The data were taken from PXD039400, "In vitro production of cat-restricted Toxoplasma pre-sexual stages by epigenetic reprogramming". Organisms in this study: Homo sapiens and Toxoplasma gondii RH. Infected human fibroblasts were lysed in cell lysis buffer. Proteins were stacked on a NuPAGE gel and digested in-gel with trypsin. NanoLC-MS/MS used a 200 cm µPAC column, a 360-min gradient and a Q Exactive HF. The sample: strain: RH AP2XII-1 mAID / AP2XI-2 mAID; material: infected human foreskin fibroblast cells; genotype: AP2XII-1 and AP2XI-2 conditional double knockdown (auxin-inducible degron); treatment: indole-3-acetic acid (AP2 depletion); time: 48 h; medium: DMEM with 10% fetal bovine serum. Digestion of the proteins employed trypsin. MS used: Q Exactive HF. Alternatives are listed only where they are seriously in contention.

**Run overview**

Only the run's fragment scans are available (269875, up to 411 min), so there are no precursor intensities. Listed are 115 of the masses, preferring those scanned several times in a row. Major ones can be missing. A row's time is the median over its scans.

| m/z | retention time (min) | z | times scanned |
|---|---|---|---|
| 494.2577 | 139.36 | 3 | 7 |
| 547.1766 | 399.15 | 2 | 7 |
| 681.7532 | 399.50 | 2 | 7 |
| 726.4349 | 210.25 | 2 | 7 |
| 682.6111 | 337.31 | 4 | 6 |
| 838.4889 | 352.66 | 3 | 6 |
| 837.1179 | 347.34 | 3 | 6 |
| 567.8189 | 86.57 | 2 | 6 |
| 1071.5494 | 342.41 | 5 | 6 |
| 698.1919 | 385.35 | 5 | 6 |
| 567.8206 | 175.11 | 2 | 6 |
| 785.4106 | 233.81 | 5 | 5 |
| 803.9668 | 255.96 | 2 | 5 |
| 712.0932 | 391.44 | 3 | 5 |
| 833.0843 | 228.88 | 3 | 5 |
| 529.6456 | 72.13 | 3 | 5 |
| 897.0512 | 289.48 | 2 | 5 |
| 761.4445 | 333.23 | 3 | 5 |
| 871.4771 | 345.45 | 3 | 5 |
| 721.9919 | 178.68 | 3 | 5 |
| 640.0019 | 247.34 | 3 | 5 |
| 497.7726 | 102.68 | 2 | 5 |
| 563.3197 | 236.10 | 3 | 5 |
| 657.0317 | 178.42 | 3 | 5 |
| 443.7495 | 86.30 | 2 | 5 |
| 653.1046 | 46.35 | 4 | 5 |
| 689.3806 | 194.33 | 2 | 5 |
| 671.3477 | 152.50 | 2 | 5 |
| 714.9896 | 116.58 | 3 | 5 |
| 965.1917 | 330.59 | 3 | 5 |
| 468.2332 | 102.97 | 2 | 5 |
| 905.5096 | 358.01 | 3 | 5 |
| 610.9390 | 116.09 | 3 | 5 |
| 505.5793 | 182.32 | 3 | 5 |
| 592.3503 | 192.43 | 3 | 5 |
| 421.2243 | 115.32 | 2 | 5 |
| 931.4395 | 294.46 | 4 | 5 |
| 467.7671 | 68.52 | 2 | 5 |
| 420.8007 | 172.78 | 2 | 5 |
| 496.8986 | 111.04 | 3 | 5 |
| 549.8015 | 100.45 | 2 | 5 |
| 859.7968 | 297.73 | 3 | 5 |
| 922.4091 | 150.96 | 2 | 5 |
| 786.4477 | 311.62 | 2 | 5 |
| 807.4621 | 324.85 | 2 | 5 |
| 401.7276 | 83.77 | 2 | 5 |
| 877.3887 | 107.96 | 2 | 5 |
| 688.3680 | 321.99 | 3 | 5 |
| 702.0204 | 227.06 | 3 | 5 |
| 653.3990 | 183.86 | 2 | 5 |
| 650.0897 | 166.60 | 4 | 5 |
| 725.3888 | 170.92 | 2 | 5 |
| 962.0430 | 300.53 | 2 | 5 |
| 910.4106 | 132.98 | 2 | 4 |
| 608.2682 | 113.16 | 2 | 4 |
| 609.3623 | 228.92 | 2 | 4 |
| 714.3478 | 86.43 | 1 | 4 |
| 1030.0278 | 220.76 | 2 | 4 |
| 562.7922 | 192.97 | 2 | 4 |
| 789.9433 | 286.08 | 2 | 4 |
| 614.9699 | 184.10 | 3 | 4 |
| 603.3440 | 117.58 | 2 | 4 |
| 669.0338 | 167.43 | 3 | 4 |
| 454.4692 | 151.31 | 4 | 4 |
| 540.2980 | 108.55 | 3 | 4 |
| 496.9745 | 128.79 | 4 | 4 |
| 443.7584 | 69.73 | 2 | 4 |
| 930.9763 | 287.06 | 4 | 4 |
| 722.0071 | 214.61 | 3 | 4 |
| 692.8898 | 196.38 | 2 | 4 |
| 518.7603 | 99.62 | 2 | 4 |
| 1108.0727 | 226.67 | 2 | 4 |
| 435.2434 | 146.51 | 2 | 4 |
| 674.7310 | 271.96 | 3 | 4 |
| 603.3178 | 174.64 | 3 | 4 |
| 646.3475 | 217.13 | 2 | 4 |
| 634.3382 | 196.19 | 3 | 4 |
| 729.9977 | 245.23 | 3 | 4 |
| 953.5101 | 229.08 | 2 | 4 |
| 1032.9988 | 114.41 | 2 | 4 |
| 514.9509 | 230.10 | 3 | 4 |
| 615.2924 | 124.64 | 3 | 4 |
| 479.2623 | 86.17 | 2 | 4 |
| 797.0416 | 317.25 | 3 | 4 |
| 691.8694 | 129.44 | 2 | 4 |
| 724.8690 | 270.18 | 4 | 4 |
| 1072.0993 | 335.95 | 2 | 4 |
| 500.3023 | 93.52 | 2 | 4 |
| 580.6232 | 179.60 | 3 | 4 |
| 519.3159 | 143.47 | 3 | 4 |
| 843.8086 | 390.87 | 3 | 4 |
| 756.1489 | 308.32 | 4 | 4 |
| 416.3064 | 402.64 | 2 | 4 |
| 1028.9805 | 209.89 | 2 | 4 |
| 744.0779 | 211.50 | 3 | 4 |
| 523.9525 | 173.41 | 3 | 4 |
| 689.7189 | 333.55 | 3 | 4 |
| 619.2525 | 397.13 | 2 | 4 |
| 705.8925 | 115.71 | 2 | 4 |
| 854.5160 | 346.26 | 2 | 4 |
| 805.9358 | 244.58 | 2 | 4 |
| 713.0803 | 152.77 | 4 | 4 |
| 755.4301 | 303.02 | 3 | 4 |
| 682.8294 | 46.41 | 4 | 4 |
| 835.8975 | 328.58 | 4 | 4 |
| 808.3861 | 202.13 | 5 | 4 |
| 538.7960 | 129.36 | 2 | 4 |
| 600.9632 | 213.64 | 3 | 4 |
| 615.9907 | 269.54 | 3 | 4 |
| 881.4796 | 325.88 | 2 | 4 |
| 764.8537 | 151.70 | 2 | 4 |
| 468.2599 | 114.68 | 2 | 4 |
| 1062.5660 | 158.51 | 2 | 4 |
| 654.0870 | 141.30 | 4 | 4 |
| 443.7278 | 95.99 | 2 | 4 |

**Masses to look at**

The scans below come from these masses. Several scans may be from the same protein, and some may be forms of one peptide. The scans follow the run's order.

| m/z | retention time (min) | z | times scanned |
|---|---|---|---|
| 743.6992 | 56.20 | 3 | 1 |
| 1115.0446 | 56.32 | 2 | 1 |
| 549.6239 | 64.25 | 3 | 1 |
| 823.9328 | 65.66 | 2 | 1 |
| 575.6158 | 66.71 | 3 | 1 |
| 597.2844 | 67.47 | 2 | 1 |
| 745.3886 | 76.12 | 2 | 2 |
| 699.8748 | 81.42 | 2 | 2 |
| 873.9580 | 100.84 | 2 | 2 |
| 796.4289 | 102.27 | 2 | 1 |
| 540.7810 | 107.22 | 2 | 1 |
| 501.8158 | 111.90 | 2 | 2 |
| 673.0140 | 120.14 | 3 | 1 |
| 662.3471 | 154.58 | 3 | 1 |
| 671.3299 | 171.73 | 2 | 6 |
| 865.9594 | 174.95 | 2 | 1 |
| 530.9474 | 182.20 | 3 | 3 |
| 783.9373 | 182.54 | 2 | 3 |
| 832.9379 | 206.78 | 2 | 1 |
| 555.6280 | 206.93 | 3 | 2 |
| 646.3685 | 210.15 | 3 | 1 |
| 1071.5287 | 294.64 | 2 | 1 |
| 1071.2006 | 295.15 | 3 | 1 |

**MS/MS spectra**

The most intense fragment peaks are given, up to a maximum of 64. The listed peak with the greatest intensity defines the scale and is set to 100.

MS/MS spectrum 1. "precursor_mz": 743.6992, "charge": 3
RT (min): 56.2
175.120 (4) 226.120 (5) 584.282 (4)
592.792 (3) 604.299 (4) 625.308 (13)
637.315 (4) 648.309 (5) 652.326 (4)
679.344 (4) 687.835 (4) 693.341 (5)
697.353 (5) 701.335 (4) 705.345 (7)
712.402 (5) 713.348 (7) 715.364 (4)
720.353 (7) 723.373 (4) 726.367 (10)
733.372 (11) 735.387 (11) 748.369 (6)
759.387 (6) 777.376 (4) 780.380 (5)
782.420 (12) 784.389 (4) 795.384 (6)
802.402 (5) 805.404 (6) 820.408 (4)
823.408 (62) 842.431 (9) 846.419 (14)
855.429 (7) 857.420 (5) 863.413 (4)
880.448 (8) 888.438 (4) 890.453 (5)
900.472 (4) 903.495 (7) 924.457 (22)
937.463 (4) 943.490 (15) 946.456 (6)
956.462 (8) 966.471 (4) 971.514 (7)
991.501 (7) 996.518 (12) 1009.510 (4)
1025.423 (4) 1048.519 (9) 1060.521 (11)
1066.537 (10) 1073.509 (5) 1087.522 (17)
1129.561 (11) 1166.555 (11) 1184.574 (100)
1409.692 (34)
Peak identities: 175.120: y1 +R, 625.308: y5, 823.408: y7 +PT, 924.457: y8 +T, 1087.522: y9 +Y, 1184.574: y10 +P, 592.792: y10 2+, 1409.692: y12 +PQ, 705.345: y12 2+, 805.404: y14 2+ +LS, 733.372: b8, 820.408: b9 +S, 1166.555: y10-H2O, 584.282: y10-NH3 2+, 648.309: y11-NH3 2+, 715.364: b8-H2O, 802.402: b9-H2O, 226.120: int. PQ
Proposed sequence: STSATATLSPQPYTPTPESHR, 99%
Source protein: Calcium-dependent protein kinase 1 (TGVEG_206590, A0A125YR92, Toxoplasma gondii)

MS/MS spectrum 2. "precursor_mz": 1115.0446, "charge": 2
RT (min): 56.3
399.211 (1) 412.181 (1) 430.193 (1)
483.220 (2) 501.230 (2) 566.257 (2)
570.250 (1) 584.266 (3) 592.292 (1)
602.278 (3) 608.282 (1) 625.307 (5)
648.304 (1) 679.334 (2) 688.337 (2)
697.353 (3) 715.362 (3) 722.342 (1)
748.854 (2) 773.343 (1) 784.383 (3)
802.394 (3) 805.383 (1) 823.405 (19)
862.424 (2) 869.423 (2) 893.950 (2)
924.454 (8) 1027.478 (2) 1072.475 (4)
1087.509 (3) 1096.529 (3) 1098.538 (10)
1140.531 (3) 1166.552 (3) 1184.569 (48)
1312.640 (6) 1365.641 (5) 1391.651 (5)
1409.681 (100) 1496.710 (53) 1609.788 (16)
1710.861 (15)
The same neutral mass as scan 1, in a different charge state and at about the same time. Recurring here: that scan's y5, y7, y8, y9, y10 and y12.
Peak identities: 399.211: y3 +SHR, 625.307: y5 +PE, 823.405: y7 +PT, 924.454: y8 +T, 1087.509: y9 +Y, 1184.569: y10 +P, 1312.640: y11 +Q, 1409.681: y12 +P, 1496.710: y13 +S, 748.854: y13 2+, 1609.788: y14 +L, 1710.861: y15 +T, 608.282: y5-NH3, 805.383: y7-H2O, 1166.552: y10-H2O, 584.266: y10-NH3 2+, 648.304: y11-NH3 2+, 1391.651: y12-H2O, 430.193: b5-H2O, 501.230: b6-H2O, 602.278: b7-H2O, 715.362: b8-H2O, 802.394: b9-H2O
Proposed sequence: STSATATLSPQPYTPTPESHR, 99%
Source protein: Calcium-dependent protein kinase 1 (TGVEG_206590, A0A125YR92, Toxoplasma gondii)

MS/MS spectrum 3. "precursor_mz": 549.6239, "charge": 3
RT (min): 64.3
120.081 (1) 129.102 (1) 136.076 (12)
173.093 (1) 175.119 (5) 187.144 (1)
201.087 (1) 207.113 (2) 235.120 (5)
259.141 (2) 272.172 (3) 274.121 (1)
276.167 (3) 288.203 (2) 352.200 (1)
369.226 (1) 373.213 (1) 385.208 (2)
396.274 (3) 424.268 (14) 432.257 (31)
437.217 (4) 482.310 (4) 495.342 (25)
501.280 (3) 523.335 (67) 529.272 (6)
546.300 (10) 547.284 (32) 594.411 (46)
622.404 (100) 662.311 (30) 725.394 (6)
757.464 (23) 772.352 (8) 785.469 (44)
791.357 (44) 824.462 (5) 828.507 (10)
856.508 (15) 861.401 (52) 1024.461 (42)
Peak identities: 175.119: y1 +R, 276.167: y2 +T, 432.257: y4 +GV, 547.284: y5 +N(+0.98), 662.311: y6 +D, 791.357: y7 +E, 424.268: b4, 523.335: b5 +V, 622.404: b6 +V, 785.469: b7 +Y, 856.508: b8 +A, 259.141: y2-NH3, 529.272: y5-H2O, 396.274: a4, 495.342: a5, 594.411: a6, 828.507: a8, 173.093: int. AE-CO, 201.087: int. AE, 136.076: Imm-Y
Proposed sequence: RGPLVVYAEDN(+0.98)GVTR, 95%
Source protein: Ribosomal protein RPL4 (TGVEG_309120, A0A125YJY9, Toxoplasma gondii)

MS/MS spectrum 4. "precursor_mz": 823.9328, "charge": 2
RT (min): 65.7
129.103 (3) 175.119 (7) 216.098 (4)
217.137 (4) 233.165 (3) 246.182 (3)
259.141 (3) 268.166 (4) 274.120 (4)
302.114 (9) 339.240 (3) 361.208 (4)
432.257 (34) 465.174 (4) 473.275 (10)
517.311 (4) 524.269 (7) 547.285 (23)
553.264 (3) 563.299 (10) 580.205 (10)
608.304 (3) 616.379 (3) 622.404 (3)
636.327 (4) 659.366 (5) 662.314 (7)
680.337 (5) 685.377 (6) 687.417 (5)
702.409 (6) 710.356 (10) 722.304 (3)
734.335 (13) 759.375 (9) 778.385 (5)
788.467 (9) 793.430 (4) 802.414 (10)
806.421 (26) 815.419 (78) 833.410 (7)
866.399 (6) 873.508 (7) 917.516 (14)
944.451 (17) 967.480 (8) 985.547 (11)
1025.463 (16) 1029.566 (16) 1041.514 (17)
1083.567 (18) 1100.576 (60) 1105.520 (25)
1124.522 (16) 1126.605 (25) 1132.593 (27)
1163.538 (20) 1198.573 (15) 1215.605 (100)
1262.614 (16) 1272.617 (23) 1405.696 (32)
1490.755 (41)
Same neutral mass as scan 3, at another charge. Shared peaks include scan 3's b6, y1, y4, y5 and y6.
Peak identities: 175.119: y1 +R, 432.257: y4 +GVT, 547.285: y5 +N(+0.98), 662.314: y6 +D, 1025.463: y9 +YAE, 1124.522: y10 +V, 1490.755: y14, 622.404: b6, 985.547: b9 +YAE, 1100.576: b10 +D, 1215.605: b11 +N(+0.98), 608.304: b11 2+, 1272.617: b12 +G, 259.141: y2-NH3, 1198.573: b11-NH3, 815.419: precursor-NH3 2+, 268.166: int. GPL
Proposed sequence: RGPLVVYAEDN(+0.98)GVTR, 99%
Source protein: Ribosomal protein RPL4 (TGVEG_309120, A0A125YJY9, Toxoplasma gondii)

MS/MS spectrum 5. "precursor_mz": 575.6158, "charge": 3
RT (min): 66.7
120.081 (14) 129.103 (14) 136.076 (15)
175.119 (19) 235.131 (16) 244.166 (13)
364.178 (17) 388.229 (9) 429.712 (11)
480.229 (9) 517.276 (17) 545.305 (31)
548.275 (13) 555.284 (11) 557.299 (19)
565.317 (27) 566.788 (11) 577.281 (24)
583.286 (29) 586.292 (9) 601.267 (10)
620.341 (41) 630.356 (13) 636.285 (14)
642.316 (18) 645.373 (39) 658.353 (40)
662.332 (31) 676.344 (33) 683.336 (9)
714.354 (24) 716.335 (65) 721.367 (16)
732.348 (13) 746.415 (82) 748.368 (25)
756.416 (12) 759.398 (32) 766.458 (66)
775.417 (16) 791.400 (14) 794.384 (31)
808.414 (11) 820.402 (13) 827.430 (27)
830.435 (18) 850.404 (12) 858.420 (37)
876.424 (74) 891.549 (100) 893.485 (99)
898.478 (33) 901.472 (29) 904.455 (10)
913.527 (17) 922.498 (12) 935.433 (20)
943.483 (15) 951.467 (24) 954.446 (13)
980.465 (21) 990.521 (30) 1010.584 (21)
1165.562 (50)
Peak identities: 175.119: y1 +R, 388.229: y4 +AAA, 517.276: y5 +E, 630.356: y6 +L, 759.398: y7 +E, 830.435: y8 +A, 901.472: y9 +A, 120.081: Imm-F
Proposed sequence: QAFSDKM(+15.99)AAELEAAAR, 90%
Source protein: Ribosomal protein RPL4 (TGVEG_309120, A0A125YJY9, Toxoplasma gondii)

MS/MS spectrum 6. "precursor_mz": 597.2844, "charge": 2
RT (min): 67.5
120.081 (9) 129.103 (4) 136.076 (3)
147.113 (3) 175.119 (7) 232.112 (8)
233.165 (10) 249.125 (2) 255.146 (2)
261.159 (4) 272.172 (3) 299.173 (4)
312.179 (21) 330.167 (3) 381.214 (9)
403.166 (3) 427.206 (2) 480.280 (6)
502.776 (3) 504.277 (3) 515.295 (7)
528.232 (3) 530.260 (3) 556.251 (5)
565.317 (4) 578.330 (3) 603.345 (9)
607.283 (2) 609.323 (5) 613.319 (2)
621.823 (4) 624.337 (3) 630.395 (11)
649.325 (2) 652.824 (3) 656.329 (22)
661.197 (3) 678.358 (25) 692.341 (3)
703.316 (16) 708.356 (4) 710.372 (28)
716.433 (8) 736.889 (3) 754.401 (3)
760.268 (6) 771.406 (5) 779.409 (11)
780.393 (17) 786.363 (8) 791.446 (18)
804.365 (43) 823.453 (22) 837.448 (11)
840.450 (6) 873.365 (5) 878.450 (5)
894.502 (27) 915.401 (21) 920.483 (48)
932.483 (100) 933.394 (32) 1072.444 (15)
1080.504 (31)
Peak identities: 175.119: y1 +R, 312.179: y2 +H, 427.206: y3 +D, 556.251: y4 +E, 703.316: y5 +F, 804.365: y6 +T, 933.394: y7 +E, 261.159: b2 +LF, 786.363: y6-H2O, 915.401: y7-H2O, 233.165: a2, 120.081: Imm-F
Proposed sequence: LFETFEDHR, 99%
Source protein: Calcium-dependent protein kinase 1 (TGVEG_206590, A0A125YR92, Toxoplasma gondii)
Looks chimeric with: LGQALTEVYAK, charge 2, m/z 596.83; its peaks: 147.113: y1, 299.173: b3, 381.214: y3, 480.280: y4, 609.323: y5, 710.372: y6, 823.453: y7

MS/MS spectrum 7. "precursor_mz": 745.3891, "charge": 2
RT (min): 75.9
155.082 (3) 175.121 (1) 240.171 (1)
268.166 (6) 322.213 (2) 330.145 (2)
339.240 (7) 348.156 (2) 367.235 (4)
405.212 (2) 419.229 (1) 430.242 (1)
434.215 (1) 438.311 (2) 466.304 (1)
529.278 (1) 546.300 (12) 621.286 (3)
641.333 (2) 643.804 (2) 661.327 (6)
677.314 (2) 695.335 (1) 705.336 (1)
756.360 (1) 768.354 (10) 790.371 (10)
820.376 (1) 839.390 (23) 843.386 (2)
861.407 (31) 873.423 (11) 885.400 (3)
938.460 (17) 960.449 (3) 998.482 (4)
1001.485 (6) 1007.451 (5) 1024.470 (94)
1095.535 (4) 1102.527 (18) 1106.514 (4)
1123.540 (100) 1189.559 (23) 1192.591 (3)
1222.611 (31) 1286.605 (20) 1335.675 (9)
Peak identities: 175.121: y1 +R, 546.300: y5, 661.327: y6 +D, 790.371: y7 +E, 861.407: y8 +A, 1024.470: y9 +Y, 1123.540: y10 +V, 1222.611: y11 +V, 155.082: b2 +GP, 268.166: b3 +L, 367.235: b4 +V, 466.304: b5 +V, 529.278: y5-NH3, 1007.451: y9-NH3, 1106.514: y10-NH3, 240.171: a3, 339.240: a4, 438.311: a5
Proposed sequence: GPLVVYAEDNGVTR, 99%
Source protein: Ribosomal protein RPL4 (TGVEG_309120, A0A125YJY9, Toxoplasma gondii)

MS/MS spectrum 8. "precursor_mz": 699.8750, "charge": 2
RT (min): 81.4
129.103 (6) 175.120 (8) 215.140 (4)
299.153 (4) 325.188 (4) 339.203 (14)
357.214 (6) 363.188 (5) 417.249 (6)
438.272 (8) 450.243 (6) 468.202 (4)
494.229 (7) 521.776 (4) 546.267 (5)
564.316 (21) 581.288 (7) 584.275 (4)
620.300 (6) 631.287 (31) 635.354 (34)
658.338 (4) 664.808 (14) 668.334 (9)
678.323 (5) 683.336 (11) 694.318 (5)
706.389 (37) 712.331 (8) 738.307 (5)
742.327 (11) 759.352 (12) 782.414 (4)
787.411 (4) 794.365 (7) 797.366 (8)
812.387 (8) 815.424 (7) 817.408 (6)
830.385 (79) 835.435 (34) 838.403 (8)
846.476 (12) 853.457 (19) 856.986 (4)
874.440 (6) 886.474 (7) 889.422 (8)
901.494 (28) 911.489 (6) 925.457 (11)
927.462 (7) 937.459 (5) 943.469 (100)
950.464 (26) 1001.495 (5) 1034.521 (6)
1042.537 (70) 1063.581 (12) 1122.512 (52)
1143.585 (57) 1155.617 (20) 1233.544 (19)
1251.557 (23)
Peak identities: 363.188: y3 +SEK, 494.229: y4 +M, 631.287: y5 +H, 759.352: y6 +Q, 830.385: y7 +A, 943.469: y8 +I, 1042.537: y9 +V, 521.776: y9 2+, 1143.585: y10 +T, 357.214: b4, 129.103: y1-H2O, 742.327: y6-NH3, 925.457: y8-H2O, 339.203: b4-H2O, 438.272: b5-H2O, 215.140: int. LT, 450.243: int. IAQH, 468.202: int. AQHM
Proposed sequence: AALTVIAQHMSEK, 99%
Source protein: Calcium-dependent protein kinase 1 (TGVEG_206590, A0A125YR92, Toxoplasma gondii)
Looks chimeric with: TTTTNTQVEGDDEAAFLER, charge 3, m/z 699.99; its peaks: 175.120: y1, 417.249: y3, 564.316: y4, 635.354: y5, 706.389: y6, 835.435: y7, 950.464: y8, 1122.512: y10, 1251.557: y11

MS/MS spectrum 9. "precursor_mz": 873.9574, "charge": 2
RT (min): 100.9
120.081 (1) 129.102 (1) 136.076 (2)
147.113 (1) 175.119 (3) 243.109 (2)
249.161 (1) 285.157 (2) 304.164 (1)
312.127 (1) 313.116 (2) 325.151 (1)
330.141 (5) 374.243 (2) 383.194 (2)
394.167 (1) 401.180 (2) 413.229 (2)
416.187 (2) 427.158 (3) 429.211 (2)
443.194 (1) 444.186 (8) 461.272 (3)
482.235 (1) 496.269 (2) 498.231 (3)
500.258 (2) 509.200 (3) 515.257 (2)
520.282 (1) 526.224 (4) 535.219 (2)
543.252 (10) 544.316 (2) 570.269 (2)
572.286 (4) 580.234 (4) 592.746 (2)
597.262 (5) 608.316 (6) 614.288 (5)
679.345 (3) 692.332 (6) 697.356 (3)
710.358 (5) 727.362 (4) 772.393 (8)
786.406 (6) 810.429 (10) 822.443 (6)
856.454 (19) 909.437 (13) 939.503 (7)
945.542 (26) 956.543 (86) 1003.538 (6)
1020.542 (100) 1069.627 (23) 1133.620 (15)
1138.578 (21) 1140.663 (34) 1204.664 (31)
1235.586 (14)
Peak identities: 147.113: y1 +K, 374.243: y3 +NL, 461.272: y4 +S, 608.316: y5 +M(+15.99), 822.443: y7 +TL, 1020.542: y9 +PT, 1133.620: y10 +L, 1204.664: y11 +A, 330.141: b3 +NSQ, 444.186: b4 +N, 543.252: b5 +V, 614.288: b6 +A, 129.102: y1-H2O, 956.543: y9-CH4SO, 1069.627: y10-CH4SO, 1140.663: y11-CH4SO, 312.127: b3-H2O, 313.116: b3-NH3, 427.158: b4-NH3, 526.224: b5-NH3, 597.262: b6-NH3, 710.358: b7-NH3, 416.187: a4, 515.257: a5, 285.157: int. NVA, 429.211: int. SQNV
Proposed sequence: NSQNVALPTTLM(+15.99)SNLK, 99%
Source protein: Calcium-dependent protein kinase 1 (TGVEG_206590, A0A125YR92, Toxoplasma gondii)

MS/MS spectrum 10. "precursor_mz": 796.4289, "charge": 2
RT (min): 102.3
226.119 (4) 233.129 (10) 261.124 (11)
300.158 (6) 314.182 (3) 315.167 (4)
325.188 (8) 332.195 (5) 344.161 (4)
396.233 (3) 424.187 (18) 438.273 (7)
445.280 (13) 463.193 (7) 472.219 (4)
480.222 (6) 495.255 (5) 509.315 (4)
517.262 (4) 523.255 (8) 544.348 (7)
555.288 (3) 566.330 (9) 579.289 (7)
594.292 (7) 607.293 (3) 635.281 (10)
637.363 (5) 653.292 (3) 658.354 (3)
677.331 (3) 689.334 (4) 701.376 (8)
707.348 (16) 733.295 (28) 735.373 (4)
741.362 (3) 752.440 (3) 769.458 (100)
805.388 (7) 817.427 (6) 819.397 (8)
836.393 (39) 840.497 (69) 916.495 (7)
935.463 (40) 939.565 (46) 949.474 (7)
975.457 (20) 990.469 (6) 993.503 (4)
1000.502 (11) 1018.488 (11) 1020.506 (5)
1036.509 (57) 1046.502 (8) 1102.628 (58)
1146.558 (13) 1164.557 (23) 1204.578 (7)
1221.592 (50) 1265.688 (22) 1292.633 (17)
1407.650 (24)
Peak identities: 332.195: y3 +QGK, 445.280: y4 +L, 544.348: y5 +V, 769.458: y7 +PQ, 840.497: y8 +A, 939.565: y9 +V, 1102.628: y10 +Y, 1265.688: y11 +Y, 653.292: b6, 314.182: y3-H2O, 315.167: y3-NH3, 752.440: y7-NH3, 472.219: b5-H2O, 635.281: b6-H2O, 805.388: b8-H2O, 325.188: int. PQV, 424.187: int. PYY, 438.273: int. PQVL, 523.255: int. PYYV, 566.330: int. PQVLQ, 594.292: int. PYYVA
Proposed sequence: AGTPYYVAPQVLQGK, 98%
Source protein: Calcium-dependent protein kinase 1 (TGVEG_206590, A0A125YR92, Toxoplasma gondii)

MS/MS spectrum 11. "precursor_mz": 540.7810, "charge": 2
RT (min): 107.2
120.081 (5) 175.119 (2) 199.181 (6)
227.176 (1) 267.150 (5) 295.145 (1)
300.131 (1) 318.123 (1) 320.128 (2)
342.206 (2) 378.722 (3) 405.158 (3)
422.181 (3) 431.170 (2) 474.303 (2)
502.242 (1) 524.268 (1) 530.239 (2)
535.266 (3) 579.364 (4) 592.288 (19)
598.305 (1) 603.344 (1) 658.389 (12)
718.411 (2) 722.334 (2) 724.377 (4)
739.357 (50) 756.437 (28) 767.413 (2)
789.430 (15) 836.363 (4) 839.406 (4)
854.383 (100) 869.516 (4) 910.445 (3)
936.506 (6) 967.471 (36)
Peak identities: 175.119: y1 +R, 422.181: y3 +SC(+57.02), 535.266: y4 +L, 592.288: y5 +G, 739.357: y6 +F, 854.383: y7 +D, 967.471: y8 +I, 227.176: b2 +II, 342.206: b3 +D, 318.123: y2-NH3, 405.158: y3-NH3, 722.334: y6-NH3, 199.181: a2, 120.081: Imm-F
Proposed sequence: IIDFGLSC(+57.02)R, 99%
Source protein: Calcium-dependent protein kinase 1 (TGVEG_206590, A0A125YR92, Toxoplasma gondii)

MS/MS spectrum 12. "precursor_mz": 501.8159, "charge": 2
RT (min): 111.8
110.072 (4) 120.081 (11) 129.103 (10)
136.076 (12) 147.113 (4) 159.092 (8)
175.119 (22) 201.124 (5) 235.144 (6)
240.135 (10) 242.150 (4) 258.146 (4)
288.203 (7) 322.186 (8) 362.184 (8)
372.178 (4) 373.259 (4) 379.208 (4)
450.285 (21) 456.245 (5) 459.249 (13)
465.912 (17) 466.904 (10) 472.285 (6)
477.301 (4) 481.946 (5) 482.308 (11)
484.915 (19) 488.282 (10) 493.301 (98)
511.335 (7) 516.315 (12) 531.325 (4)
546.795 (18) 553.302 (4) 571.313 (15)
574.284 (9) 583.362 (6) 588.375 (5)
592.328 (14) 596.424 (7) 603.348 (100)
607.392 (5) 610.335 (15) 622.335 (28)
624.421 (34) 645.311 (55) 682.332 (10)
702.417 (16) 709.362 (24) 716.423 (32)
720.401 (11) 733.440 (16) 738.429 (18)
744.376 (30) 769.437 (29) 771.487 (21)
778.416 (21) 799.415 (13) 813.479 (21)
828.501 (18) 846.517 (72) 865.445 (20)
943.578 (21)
Peak identities: 175.119: y1 +R, 379.208: y3 +FG, 733.440: y6 +QLL, 846.517: y7 +L, 511.335: b4, 624.421: b5 +L, 771.487: b6 +F, 828.501: b7 +G, 362.184: y3-NH3, 716.423: y6-NH3, 607.392: b5-NH3, 596.424: a5, 493.301: precursor-NH3 2+, 120.081: Imm-F
Proposed sequence: RLQLLFGR, 99%
Source protein: Ribosomal protein RPL4 (TGVEG_309120, A0A125YJY9, Toxoplasma gondii)

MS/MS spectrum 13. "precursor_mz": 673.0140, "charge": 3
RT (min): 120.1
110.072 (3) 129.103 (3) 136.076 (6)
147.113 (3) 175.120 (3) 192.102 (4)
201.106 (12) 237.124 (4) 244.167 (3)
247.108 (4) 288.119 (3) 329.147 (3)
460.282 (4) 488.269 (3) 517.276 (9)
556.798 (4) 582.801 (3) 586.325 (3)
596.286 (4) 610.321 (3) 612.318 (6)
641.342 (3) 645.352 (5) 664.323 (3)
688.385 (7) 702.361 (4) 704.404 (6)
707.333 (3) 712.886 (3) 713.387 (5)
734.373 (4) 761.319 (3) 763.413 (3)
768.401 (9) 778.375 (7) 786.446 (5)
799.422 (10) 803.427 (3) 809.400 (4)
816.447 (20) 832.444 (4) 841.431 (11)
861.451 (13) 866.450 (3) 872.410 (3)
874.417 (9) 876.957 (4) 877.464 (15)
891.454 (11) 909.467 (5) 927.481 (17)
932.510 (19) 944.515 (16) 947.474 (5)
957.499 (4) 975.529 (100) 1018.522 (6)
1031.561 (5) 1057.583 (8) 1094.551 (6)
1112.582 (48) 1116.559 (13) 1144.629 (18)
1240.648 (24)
Peak identities: 175.120: y1 +R, 975.529: y8, 488.269: y8 2+, 1112.582: y9 +H, 556.798: y9 2+, 1240.648: y10 +Q, 712.886: y12 2+ +AL, 841.431: y14 2+ +EQ, 876.957: y15 2+ +A, 927.481: y16 2+ +T, 861.451: y7-NH3, 612.318: y10-NH3 2+, 768.401: y13-NH3 2+, 247.108: b2-H2O, 237.124: a2, 329.147: int. AEQ, 110.072: Imm-H, 136.076: Imm-Y
Proposed sequence: YTAEQALQHPW(+31.99)VTTLAR, 85%
Source protein: Calcium-dependent protein kinase 1 (TGVEG_206590, A0A125YR92, Toxoplasma gondii)

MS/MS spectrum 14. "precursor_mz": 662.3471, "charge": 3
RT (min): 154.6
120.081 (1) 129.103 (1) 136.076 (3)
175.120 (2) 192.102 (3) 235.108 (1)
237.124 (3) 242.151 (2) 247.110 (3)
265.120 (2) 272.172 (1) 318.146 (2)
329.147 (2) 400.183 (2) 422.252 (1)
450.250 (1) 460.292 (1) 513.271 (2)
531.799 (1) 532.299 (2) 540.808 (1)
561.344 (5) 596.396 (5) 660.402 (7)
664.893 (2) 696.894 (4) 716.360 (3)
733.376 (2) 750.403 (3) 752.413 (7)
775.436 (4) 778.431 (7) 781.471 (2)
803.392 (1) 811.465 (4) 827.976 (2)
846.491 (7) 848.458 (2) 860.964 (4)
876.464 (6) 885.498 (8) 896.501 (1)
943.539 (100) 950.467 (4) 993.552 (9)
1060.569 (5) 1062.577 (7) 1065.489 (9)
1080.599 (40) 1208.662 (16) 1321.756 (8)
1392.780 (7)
Compared with scan 13, this peptide measures about 32.00 Da lighter. Recurring here: scan 13's y1. Moved by the same mass, divided by the ion's charge: scan 13's y8 to 943.539, y9 to 1080.599, y9 2+ to 540.808, y10 to 1208.662, y12 2+ to 696.894.
Peak identities: 175.120: y1 +R, 460.292: y4 +TLA, 561.344: y5 +T, 660.402: y6 +V, 846.491: y7 +W, 943.539: y8 +P, 1080.599: y9 +H, 540.808: y9 2+, 1208.662: y10 +Q, 1321.756: y11 +L, 1392.780: y12 +A, 696.894: y12 2+, 860.964: y15 2+ +AEQ, 265.120: b2 +YT, 1062.577: y9-H2O, 531.799: y9-H2O 2+, 752.413: y13-NH3 2+, 247.110: b2-H2O, 318.146: b3-H2O, 237.124: a2, 242.151: int. LQ, 329.147: int. AEQ, 400.183: int. AEQA, 450.250: int. ALQH, 136.076: Imm-Y, 532.299: y9-H2O 2+ iso1
Proposed sequence: YTAEQALQHPWVTTLAR, 99%
Source protein: Calcium-dependent protein kinase 1 (TGVEG_206590, A0A125YR92, Toxoplasma gondii)

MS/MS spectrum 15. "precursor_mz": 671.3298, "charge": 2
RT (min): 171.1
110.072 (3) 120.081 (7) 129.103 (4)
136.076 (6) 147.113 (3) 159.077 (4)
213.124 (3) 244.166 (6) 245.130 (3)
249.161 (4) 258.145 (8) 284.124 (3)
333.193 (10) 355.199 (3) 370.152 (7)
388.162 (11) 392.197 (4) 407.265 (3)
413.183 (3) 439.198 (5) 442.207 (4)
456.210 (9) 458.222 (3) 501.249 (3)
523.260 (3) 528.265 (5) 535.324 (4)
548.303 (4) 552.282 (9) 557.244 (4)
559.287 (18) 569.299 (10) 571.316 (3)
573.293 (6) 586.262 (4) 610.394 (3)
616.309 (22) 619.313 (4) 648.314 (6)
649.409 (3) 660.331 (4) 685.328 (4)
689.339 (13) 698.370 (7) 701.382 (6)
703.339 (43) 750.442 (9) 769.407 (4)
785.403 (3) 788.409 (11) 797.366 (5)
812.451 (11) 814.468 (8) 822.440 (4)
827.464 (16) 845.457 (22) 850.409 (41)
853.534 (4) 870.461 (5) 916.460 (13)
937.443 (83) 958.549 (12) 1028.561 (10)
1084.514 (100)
Peak identities: 147.113: y1 +K, 333.193: y2 +W, 559.287: y4 +PE, 616.309: y5 +G, 703.339: y6 +S, 850.409: y7 +F, 937.443: y8 +S, 1084.514: y9 +F, 159.077: b2 +TG, 258.145: b3 +V, 129.103: y1-H2O, 685.328: y6-H2O, 284.124: int. GPE, 413.183: int. PEW, 120.081: Imm-F
Proposed sequence: TGVFSFSGPEWK, 99%
Source protein: Calcium-dependent protein kinase 1 (TGVEG_206590, A0A125YR92, Toxoplasma gondii)

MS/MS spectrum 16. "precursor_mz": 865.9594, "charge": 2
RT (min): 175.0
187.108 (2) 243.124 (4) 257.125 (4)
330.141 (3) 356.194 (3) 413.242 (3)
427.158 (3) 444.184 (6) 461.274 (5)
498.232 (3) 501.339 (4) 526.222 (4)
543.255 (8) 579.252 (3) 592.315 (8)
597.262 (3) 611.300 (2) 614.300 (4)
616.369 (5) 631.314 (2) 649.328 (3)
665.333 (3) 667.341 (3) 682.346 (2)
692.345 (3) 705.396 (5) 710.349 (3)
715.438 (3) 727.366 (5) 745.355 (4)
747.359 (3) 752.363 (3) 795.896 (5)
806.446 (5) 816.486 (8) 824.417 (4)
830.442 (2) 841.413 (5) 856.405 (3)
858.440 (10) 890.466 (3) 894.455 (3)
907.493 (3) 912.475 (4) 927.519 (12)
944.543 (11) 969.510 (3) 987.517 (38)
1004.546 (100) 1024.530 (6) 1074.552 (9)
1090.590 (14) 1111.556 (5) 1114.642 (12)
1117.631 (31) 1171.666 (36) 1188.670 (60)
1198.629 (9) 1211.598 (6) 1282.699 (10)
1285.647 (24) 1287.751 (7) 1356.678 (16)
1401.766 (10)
Against scan 9, this peptide measures about 16.00 Da lighter. Shared peaks include scan 9's b3, b4, b5, b6 and y4. Shifted by that mass: scan 9's y5 to 592.315, y7 to 806.446, y9 to 1004.546, y10 to 1117.631, y11 to 1188.670.
Peak identities: 461.274: y4, 592.315: y5 +M, 705.396: y6 +L, 806.446: y7 +T, 907.493: y8 +T, 1004.546: y9 +P, 1117.631: y10 +L, 1188.670: y11 +A, 1287.751: y12 +V, 1401.766: y13 +N, 330.141: b3 +NSQ, 444.184: b4 +N, 543.255: b5 +V, 614.300: b6 +A, 727.366: b7 +L, 824.417: b8 +P, 890.466: y8-NH3, 987.517: y9-NH3, 427.158: b4-NH3, 526.222: b5-NH3, 597.262: b6-NH3, 710.349: b7-NH3, 413.242: int. LPTT, 631.314: int. PTTLMS
Proposed sequence: NSQNVALPTTLMSNLK, 99%
Source protein: Calcium-dependent protein kinase 1 (TGVEG_206590, A0A125YR92, Toxoplasma gondii)
Looks chimeric with: SVIEQGGIQTVDQLIK, charge 2, m/z 864.48; its peaks: 187.108: b2, 501.339: y4, 616.369: y5, 715.438: y6, 816.486: y7, 912.475: b9, 944.543: y8, 1114.642: y10, 1171.666: y11

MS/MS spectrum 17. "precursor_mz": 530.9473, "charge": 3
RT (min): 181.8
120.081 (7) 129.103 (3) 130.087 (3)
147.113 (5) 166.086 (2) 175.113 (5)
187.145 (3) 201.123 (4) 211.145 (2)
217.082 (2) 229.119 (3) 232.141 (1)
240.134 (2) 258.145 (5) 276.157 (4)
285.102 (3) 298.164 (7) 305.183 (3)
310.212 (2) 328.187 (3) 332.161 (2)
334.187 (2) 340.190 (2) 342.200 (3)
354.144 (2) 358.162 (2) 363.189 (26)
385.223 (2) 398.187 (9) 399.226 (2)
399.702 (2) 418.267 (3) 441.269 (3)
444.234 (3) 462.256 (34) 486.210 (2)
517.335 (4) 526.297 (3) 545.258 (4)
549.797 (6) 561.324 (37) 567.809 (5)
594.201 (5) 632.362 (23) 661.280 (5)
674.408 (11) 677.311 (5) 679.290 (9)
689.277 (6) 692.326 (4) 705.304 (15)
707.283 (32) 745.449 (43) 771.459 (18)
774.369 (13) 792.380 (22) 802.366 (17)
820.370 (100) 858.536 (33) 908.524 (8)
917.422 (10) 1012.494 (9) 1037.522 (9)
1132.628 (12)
Peak identities: 147.113: y1 +K, 276.157: y2 +E, 363.189: y3 +S, 462.256: y4 +V, 561.324: y5 +V, 674.408: y6 +L, 771.459: y7 +P, 567.809: y10 2+ +PE(+23.96)L, 229.119: b2 +ID, 358.162: b3 +E, 707.283: b6 +VPE(+23.96), 820.370: b7 +L, 917.422: b8 +P, 129.103: y1-H2O, 130.087: y1-NH3, 258.145: y2-H2O, 689.277: b6-H2O, 802.366: b7-H2O, 1012.494: b9-H2O, 201.123: a2, 679.290: a6, 792.380: a7, 211.145: int. LP, 217.082: int. SE, 310.212: int. PLV
Proposed sequence: IDEVPELPLVVSEK with an aluminium ion in place of three protons (+23.958 Da); the site is not settled, 90%
Source protein: Ribosomal protein RPL4 (TGVEG_309120, A0A125YJY9, Toxoplasma gondii)

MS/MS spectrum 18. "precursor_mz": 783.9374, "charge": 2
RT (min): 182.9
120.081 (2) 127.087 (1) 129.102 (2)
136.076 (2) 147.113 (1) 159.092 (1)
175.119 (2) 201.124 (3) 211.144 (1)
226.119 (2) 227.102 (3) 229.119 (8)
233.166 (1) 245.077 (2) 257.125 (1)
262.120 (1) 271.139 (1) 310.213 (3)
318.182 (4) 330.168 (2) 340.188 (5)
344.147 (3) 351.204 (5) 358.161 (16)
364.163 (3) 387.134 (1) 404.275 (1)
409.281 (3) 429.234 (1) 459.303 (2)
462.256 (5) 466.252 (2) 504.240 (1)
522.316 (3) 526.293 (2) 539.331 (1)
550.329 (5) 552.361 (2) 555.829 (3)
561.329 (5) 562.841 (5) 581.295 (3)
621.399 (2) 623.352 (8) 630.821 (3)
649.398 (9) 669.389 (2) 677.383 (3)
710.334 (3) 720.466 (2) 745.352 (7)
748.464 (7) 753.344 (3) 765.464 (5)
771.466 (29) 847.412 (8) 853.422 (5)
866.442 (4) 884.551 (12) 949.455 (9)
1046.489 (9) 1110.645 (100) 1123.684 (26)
Compared with scan 17, the neutral mass is about 23.96 Da lighter. Shared peaks include scan 17's b2, b3, y1, y4, y5 and y7. Shifted by that mass, divided by the ion's charge: that scan's y10 2+ to 555.829.
Peak identities: 147.113: y1 +K, 462.256: y4 +VSE, 561.329: y5 +V, 771.466: y7 +PL, 884.551: y8 +L, 1110.645: y10 +PE, 555.829: y10 2+, 229.119: b2 +ID, 358.161: b3 +E, 129.102: y1-H2O, 201.124: a2, 330.168: a3, 211.144: int. LP, 227.102: int. PE, 245.077: int. DE, 310.213: int. PLV, 340.188: int. PEL, 344.147: int. DEV, 409.281: int. PLVV, 550.329: int. PELPL, 649.398: int. PELPLV
Proposed sequence: IDEVPELPLVVSEK, 99%
Source protein: Ribosomal protein RPL4 (TGVEG_309120, A0A125YJY9, Toxoplasma gondii)

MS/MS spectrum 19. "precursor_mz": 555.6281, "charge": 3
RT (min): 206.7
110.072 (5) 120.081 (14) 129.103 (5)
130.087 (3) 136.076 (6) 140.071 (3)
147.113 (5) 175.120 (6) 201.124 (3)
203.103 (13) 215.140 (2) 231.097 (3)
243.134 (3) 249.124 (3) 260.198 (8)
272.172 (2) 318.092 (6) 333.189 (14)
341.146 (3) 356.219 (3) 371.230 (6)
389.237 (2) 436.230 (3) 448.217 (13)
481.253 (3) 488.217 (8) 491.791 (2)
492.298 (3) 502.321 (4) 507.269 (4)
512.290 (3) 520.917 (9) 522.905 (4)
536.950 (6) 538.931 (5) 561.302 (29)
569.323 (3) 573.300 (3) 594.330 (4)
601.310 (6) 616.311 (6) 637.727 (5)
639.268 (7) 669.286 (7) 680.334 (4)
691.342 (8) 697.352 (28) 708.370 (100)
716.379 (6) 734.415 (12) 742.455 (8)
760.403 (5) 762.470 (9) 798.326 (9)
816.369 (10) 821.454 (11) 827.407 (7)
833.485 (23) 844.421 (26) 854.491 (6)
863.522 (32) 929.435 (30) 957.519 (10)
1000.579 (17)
Peak identities: 175.120: y1 +R, 333.189: y3 +SA, 448.217: y4 +D, 561.302: y5 +L, 708.370: y6 +F, 821.454: y7 +L, 697.352: b6, 844.421: b7 +F, 691.342: y6-NH3, 680.334: b6-NH3, 201.124: a2, 341.146: int. PEN, 488.217: int. PENF, 120.081: Imm-F
Proposed sequence: DLKPENFLFLDSAR, 99%
Source protein: Calcium-dependent protein kinase 1 (TGVEG_206590, A0A125YR92, Toxoplasma gondii)

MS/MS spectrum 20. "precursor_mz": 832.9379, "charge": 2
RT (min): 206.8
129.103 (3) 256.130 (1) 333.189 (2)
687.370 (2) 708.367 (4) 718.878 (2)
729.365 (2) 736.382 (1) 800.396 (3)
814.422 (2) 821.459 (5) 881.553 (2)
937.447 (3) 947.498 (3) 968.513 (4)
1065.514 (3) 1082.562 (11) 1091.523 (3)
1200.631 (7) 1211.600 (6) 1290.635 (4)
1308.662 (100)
The same neutral mass as scan 19, at another charge and at about the same time. Shared peaks include that scan's y3, y6 and y7.
Peak identities: 333.189: y3 +SAR, 708.367: y6 +FLD, 821.459: y7 +L, 968.513: y8 +F, 1082.562: y9 +N, 1211.600: y10 +E, 1308.662: y11 +P, 718.878: y12 2+ +K, 1290.635: y11-H2O, 1200.631: b10-NH3
Proposed sequence: DLKPENFLFLDSAR, 99%
Source protein: Calcium-dependent protein kinase 1 (TGVEG_206590, A0A125YR92, Toxoplasma gondii)

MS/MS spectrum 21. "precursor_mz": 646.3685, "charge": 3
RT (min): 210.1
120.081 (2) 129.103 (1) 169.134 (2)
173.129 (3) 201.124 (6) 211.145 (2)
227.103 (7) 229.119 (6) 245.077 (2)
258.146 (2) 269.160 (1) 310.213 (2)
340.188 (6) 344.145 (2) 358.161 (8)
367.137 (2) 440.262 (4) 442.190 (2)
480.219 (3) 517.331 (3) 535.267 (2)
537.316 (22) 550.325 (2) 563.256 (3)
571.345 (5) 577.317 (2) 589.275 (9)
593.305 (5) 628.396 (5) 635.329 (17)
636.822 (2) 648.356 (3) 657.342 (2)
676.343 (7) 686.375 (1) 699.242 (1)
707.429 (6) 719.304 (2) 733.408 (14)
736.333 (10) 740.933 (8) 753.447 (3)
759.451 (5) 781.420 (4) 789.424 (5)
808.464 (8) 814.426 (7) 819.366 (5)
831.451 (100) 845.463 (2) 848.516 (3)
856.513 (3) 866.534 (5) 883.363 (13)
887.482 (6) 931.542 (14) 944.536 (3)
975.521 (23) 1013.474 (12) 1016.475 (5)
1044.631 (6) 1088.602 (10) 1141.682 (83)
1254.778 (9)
Against scan 18, the neutral mass is about 370.22 Da heavier. Shared peaks include scan 18's b2 and b3. Shifted by that mass, divided by the ion's charge: that scan's y1 to 517.331 (y4 here), y5 to 931.542 (y8 here), y7 to 1141.682 (y10 here), y8 to 1254.778 (y11 here), y10 2+ to 740.933 (y13 2+ here).
Peak identities: 517.331: y4, 733.408: y6 +SE, 931.542: y8 +VV, 1044.631: y9 +L, 1141.682: y10 +P, 571.345: y10 2+, 1254.778: y11 +L, 740.933: y13 2+ +PE, 229.119: b2 +ID, 358.161: b3 +E, 129.103: y1-H2O, 258.146: y2-H2O, 887.482: b16-NH3 2+, 201.124: a2, 310.213: int. PLV, 340.188: int. PEL, 344.145: int. DEV, 550.325: int. PELPL
Proposed sequence: IDEVPELPLVVSEKLEK, 99%
Source protein: Ribosomal protein RPL4 (TGVEG_309120, A0A125YJY9, Toxoplasma gondii)
Looks chimeric with: LAM(+15.99)QEFM(+15.99)ILPVGAANFR, charge 3, m/z 647.33; its peaks: 635.329: y6, 736.333: b6, 831.451: y8, 883.363: b7, 944.536: y9

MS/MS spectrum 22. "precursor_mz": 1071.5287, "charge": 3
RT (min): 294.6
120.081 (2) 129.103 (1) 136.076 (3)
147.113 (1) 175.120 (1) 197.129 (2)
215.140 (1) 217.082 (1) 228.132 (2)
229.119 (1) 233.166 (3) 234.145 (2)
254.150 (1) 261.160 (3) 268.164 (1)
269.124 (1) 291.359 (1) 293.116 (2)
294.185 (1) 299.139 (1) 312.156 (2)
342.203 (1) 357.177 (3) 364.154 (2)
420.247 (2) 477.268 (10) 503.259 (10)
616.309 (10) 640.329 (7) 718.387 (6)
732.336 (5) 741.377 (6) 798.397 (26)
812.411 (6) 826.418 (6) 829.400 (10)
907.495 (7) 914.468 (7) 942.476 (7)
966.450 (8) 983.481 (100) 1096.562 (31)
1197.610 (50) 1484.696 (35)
Peak identities: 147.113: y1 +K, 234.145: y2 +S, 420.247: y4 +SV, 477.268: y5 +G, 640.329: y6 +Y, 741.377: y7 +T, 798.397: y8 +G, 983.481: y10 +GQ, 1096.562: y11 +L, 1197.610: y12 +T, 261.160: b2 +FI, 718.387: b6, 129.103: y1-H2O, 312.156: y6-NH3 2+, 966.450: y10-NH3, 829.400: b8-NH3, 233.166: a2, 197.129: int. LT-H2O, 215.140: int. LT, 217.082: int. TD, 229.119: int. ID, 357.177: int. LEN, 120.081: Imm-F, 136.076: Imm-Y
Proposed sequence: FILENTGALTDFYEIDTATLGQGTYGSVSK via the M+1 peak, 80%; or FILEN(+0.98)TGALTDFYEIDTATLGQGTYGSVSK, 10%
A deamidated peptide is hard to tell from a heavier isotope of the unmodified one.
Source protein: Calcium-dependent protein kinase 1 (TGVEG_206590, A0A125YR92, Toxoplasma gondii)

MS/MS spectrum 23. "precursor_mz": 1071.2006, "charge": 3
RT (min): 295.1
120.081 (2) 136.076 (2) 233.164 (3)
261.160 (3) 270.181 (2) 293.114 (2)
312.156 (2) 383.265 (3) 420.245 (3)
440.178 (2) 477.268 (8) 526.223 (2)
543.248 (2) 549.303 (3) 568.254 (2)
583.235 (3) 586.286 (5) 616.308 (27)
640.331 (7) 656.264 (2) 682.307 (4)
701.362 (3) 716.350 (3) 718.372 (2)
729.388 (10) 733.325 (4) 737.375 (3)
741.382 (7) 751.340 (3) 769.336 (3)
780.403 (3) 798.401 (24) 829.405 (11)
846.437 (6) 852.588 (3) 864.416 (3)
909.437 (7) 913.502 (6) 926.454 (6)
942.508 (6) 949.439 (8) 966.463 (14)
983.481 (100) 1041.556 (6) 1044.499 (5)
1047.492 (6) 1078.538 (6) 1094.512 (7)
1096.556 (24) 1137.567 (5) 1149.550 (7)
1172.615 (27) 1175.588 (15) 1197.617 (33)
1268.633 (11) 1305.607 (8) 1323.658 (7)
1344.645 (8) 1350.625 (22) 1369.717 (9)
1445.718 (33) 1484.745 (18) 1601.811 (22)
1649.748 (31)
Peak identities: 420.245: y4, 477.268: y5 +G, 640.331: y6 +Y, 741.382: y7 +T, 798.401: y8 +G, 926.454: y9 +Q, 983.481: y10 +G, 1096.556: y11 +L, 1197.617: y12 +T, 1268.633: y13 +A, 1369.717: y14 +T, 1484.745: y15 +D, 261.160: b2 +FI, 718.372: b6, 846.437: b8 +GA, 1175.588: b11 +LTD, 312.156: y6-NH3 2+, 780.403: y8-H2O, 909.437: y9-NH3, 966.463: y10-NH3, 1078.538: y11-H2O, 701.362: b6-NH3, 829.405: b8-NH3, 942.508: b9-NH3, 233.164: a2, 293.114: int. YE, 120.081: Imm-F, 136.076: Imm-Y
Proposed sequence: FILENTGALTDFYEIDTATLGQGTYGSVSK, 99%
Source protein: Calcium-dependent protein kinase 1 (TGVEG_206590, A0A125YR92, Toxoplasma gondii)

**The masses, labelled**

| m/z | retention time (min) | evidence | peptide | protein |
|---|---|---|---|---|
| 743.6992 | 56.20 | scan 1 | STSATATLSPQPYTPTPESHR | Calcium-dependent protein kinase 1 (A0A125YR92) |
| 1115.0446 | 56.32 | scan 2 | STSATATLSPQPYTPTPESHR | Calcium-dependent protein kinase 1 (A0A125YR92) |
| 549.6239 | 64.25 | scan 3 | RGPLVVYAEDN(+0.98)GVTR | Ribosomal protein RPL4 (A0A125YJY9) |
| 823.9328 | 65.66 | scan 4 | RGPLVVYAEDN(+0.98)GVTR | Ribosomal protein RPL4 (A0A125YJY9) |
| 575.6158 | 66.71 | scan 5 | QAFSDKM(+15.99)AAELEAAAR | Ribosomal protein RPL4 (A0A125YJY9) |
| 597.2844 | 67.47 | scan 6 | LFETFEDHR | Calcium-dependent protein kinase 1 (A0A125YR92) |
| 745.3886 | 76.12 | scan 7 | GPLVVYAEDNGVTR | Ribosomal protein RPL4 (A0A125YJY9) |
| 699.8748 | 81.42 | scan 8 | AALTVIAQHMSEK | Calcium-dependent protein kinase 1 (A0A125YR92) |
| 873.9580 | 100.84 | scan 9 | NSQNVALPTTLM(+15.99)SNLK | Calcium-dependent protein kinase 1 (A0A125YR92) |
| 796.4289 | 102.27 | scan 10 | AGTPYYVAPQVLQGK | Calcium-dependent protein kinase 1 (A0A125YR92) |
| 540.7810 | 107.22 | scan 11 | IIDFGLSC(+57.02)R | Calcium-dependent protein kinase 1 (A0A125YR92) |
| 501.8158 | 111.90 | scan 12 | RLQLLFGR | Ribosomal protein RPL4 (A0A125YJY9) |
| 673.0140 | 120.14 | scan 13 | YTAEQALQHPW(+31.99)VTTLAR | Calcium-dependent protein kinase 1 (A0A125YR92) |
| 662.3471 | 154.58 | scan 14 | YTAEQALQHPWVTTLAR | Calcium-dependent protein kinase 1 (A0A125YR92) |
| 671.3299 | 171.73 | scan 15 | TGVFSFSGPEWK | Calcium-dependent protein kinase 1 (A0A125YR92) |
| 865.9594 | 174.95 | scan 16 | NSQNVALPTTLMSNLK | Calcium-dependent protein kinase 1 (A0A125YR92) |
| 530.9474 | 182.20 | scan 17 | IDEVPELPLVVSEK with an aluminium ion in place of three protons (+23.958 Da) (unlocalised) | Ribosomal protein RPL4 (A0A125YJY9) |
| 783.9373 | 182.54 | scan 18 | IDEVPELPLVVSEK | Ribosomal protein RPL4 (A0A125YJY9) |
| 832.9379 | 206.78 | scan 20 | DLKPENFLFLDSAR | Calcium-dependent protein kinase 1 (A0A125YR92) |
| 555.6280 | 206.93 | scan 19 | DLKPENFLFLDSAR | Calcium-dependent protein kinase 1 (A0A125YR92) |
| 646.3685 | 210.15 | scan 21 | IDEVPELPLVVSEKLEK | Ribosomal protein RPL4 (A0A125YJY9) |
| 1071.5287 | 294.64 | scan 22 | FILENTGALTDFYEIDTATLGQGTYGSVSK via the M+1 peak (uncertain) | Calcium-dependent protein kinase 1 (A0A125YR92) |
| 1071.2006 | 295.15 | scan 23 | FILENTGALTDFYEIDTATLGQGTYGSVSK | Calcium-dependent protein kinase 1 (A0A125YR92) |

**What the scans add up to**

- Scans 1, 2, 6, 8, 9, 10, 11, 13, 14, 15, 16, 19, 20, 22 and 23: 10 peptides of Calcium-dependent protein kinase 1 (TGVEG_206590, A0A125YR92, Toxoplasma gondii). These scans cover residues 174-194, 263-292, 336-344, 396-409, 415-423, 434-448, 486-497, 519-551 and 562-574 of its 786 residues.
- Scans 3, 4, 5, 7, 12, 17, 18 and 21: 6 peptides of Ribosomal protein RPL4 (TGVEG_309120, A0A125YJY9, Toxoplasma gondii). These scans cover residues 176-192, 238-252, 292-299 and 416-431 of its 448 residues.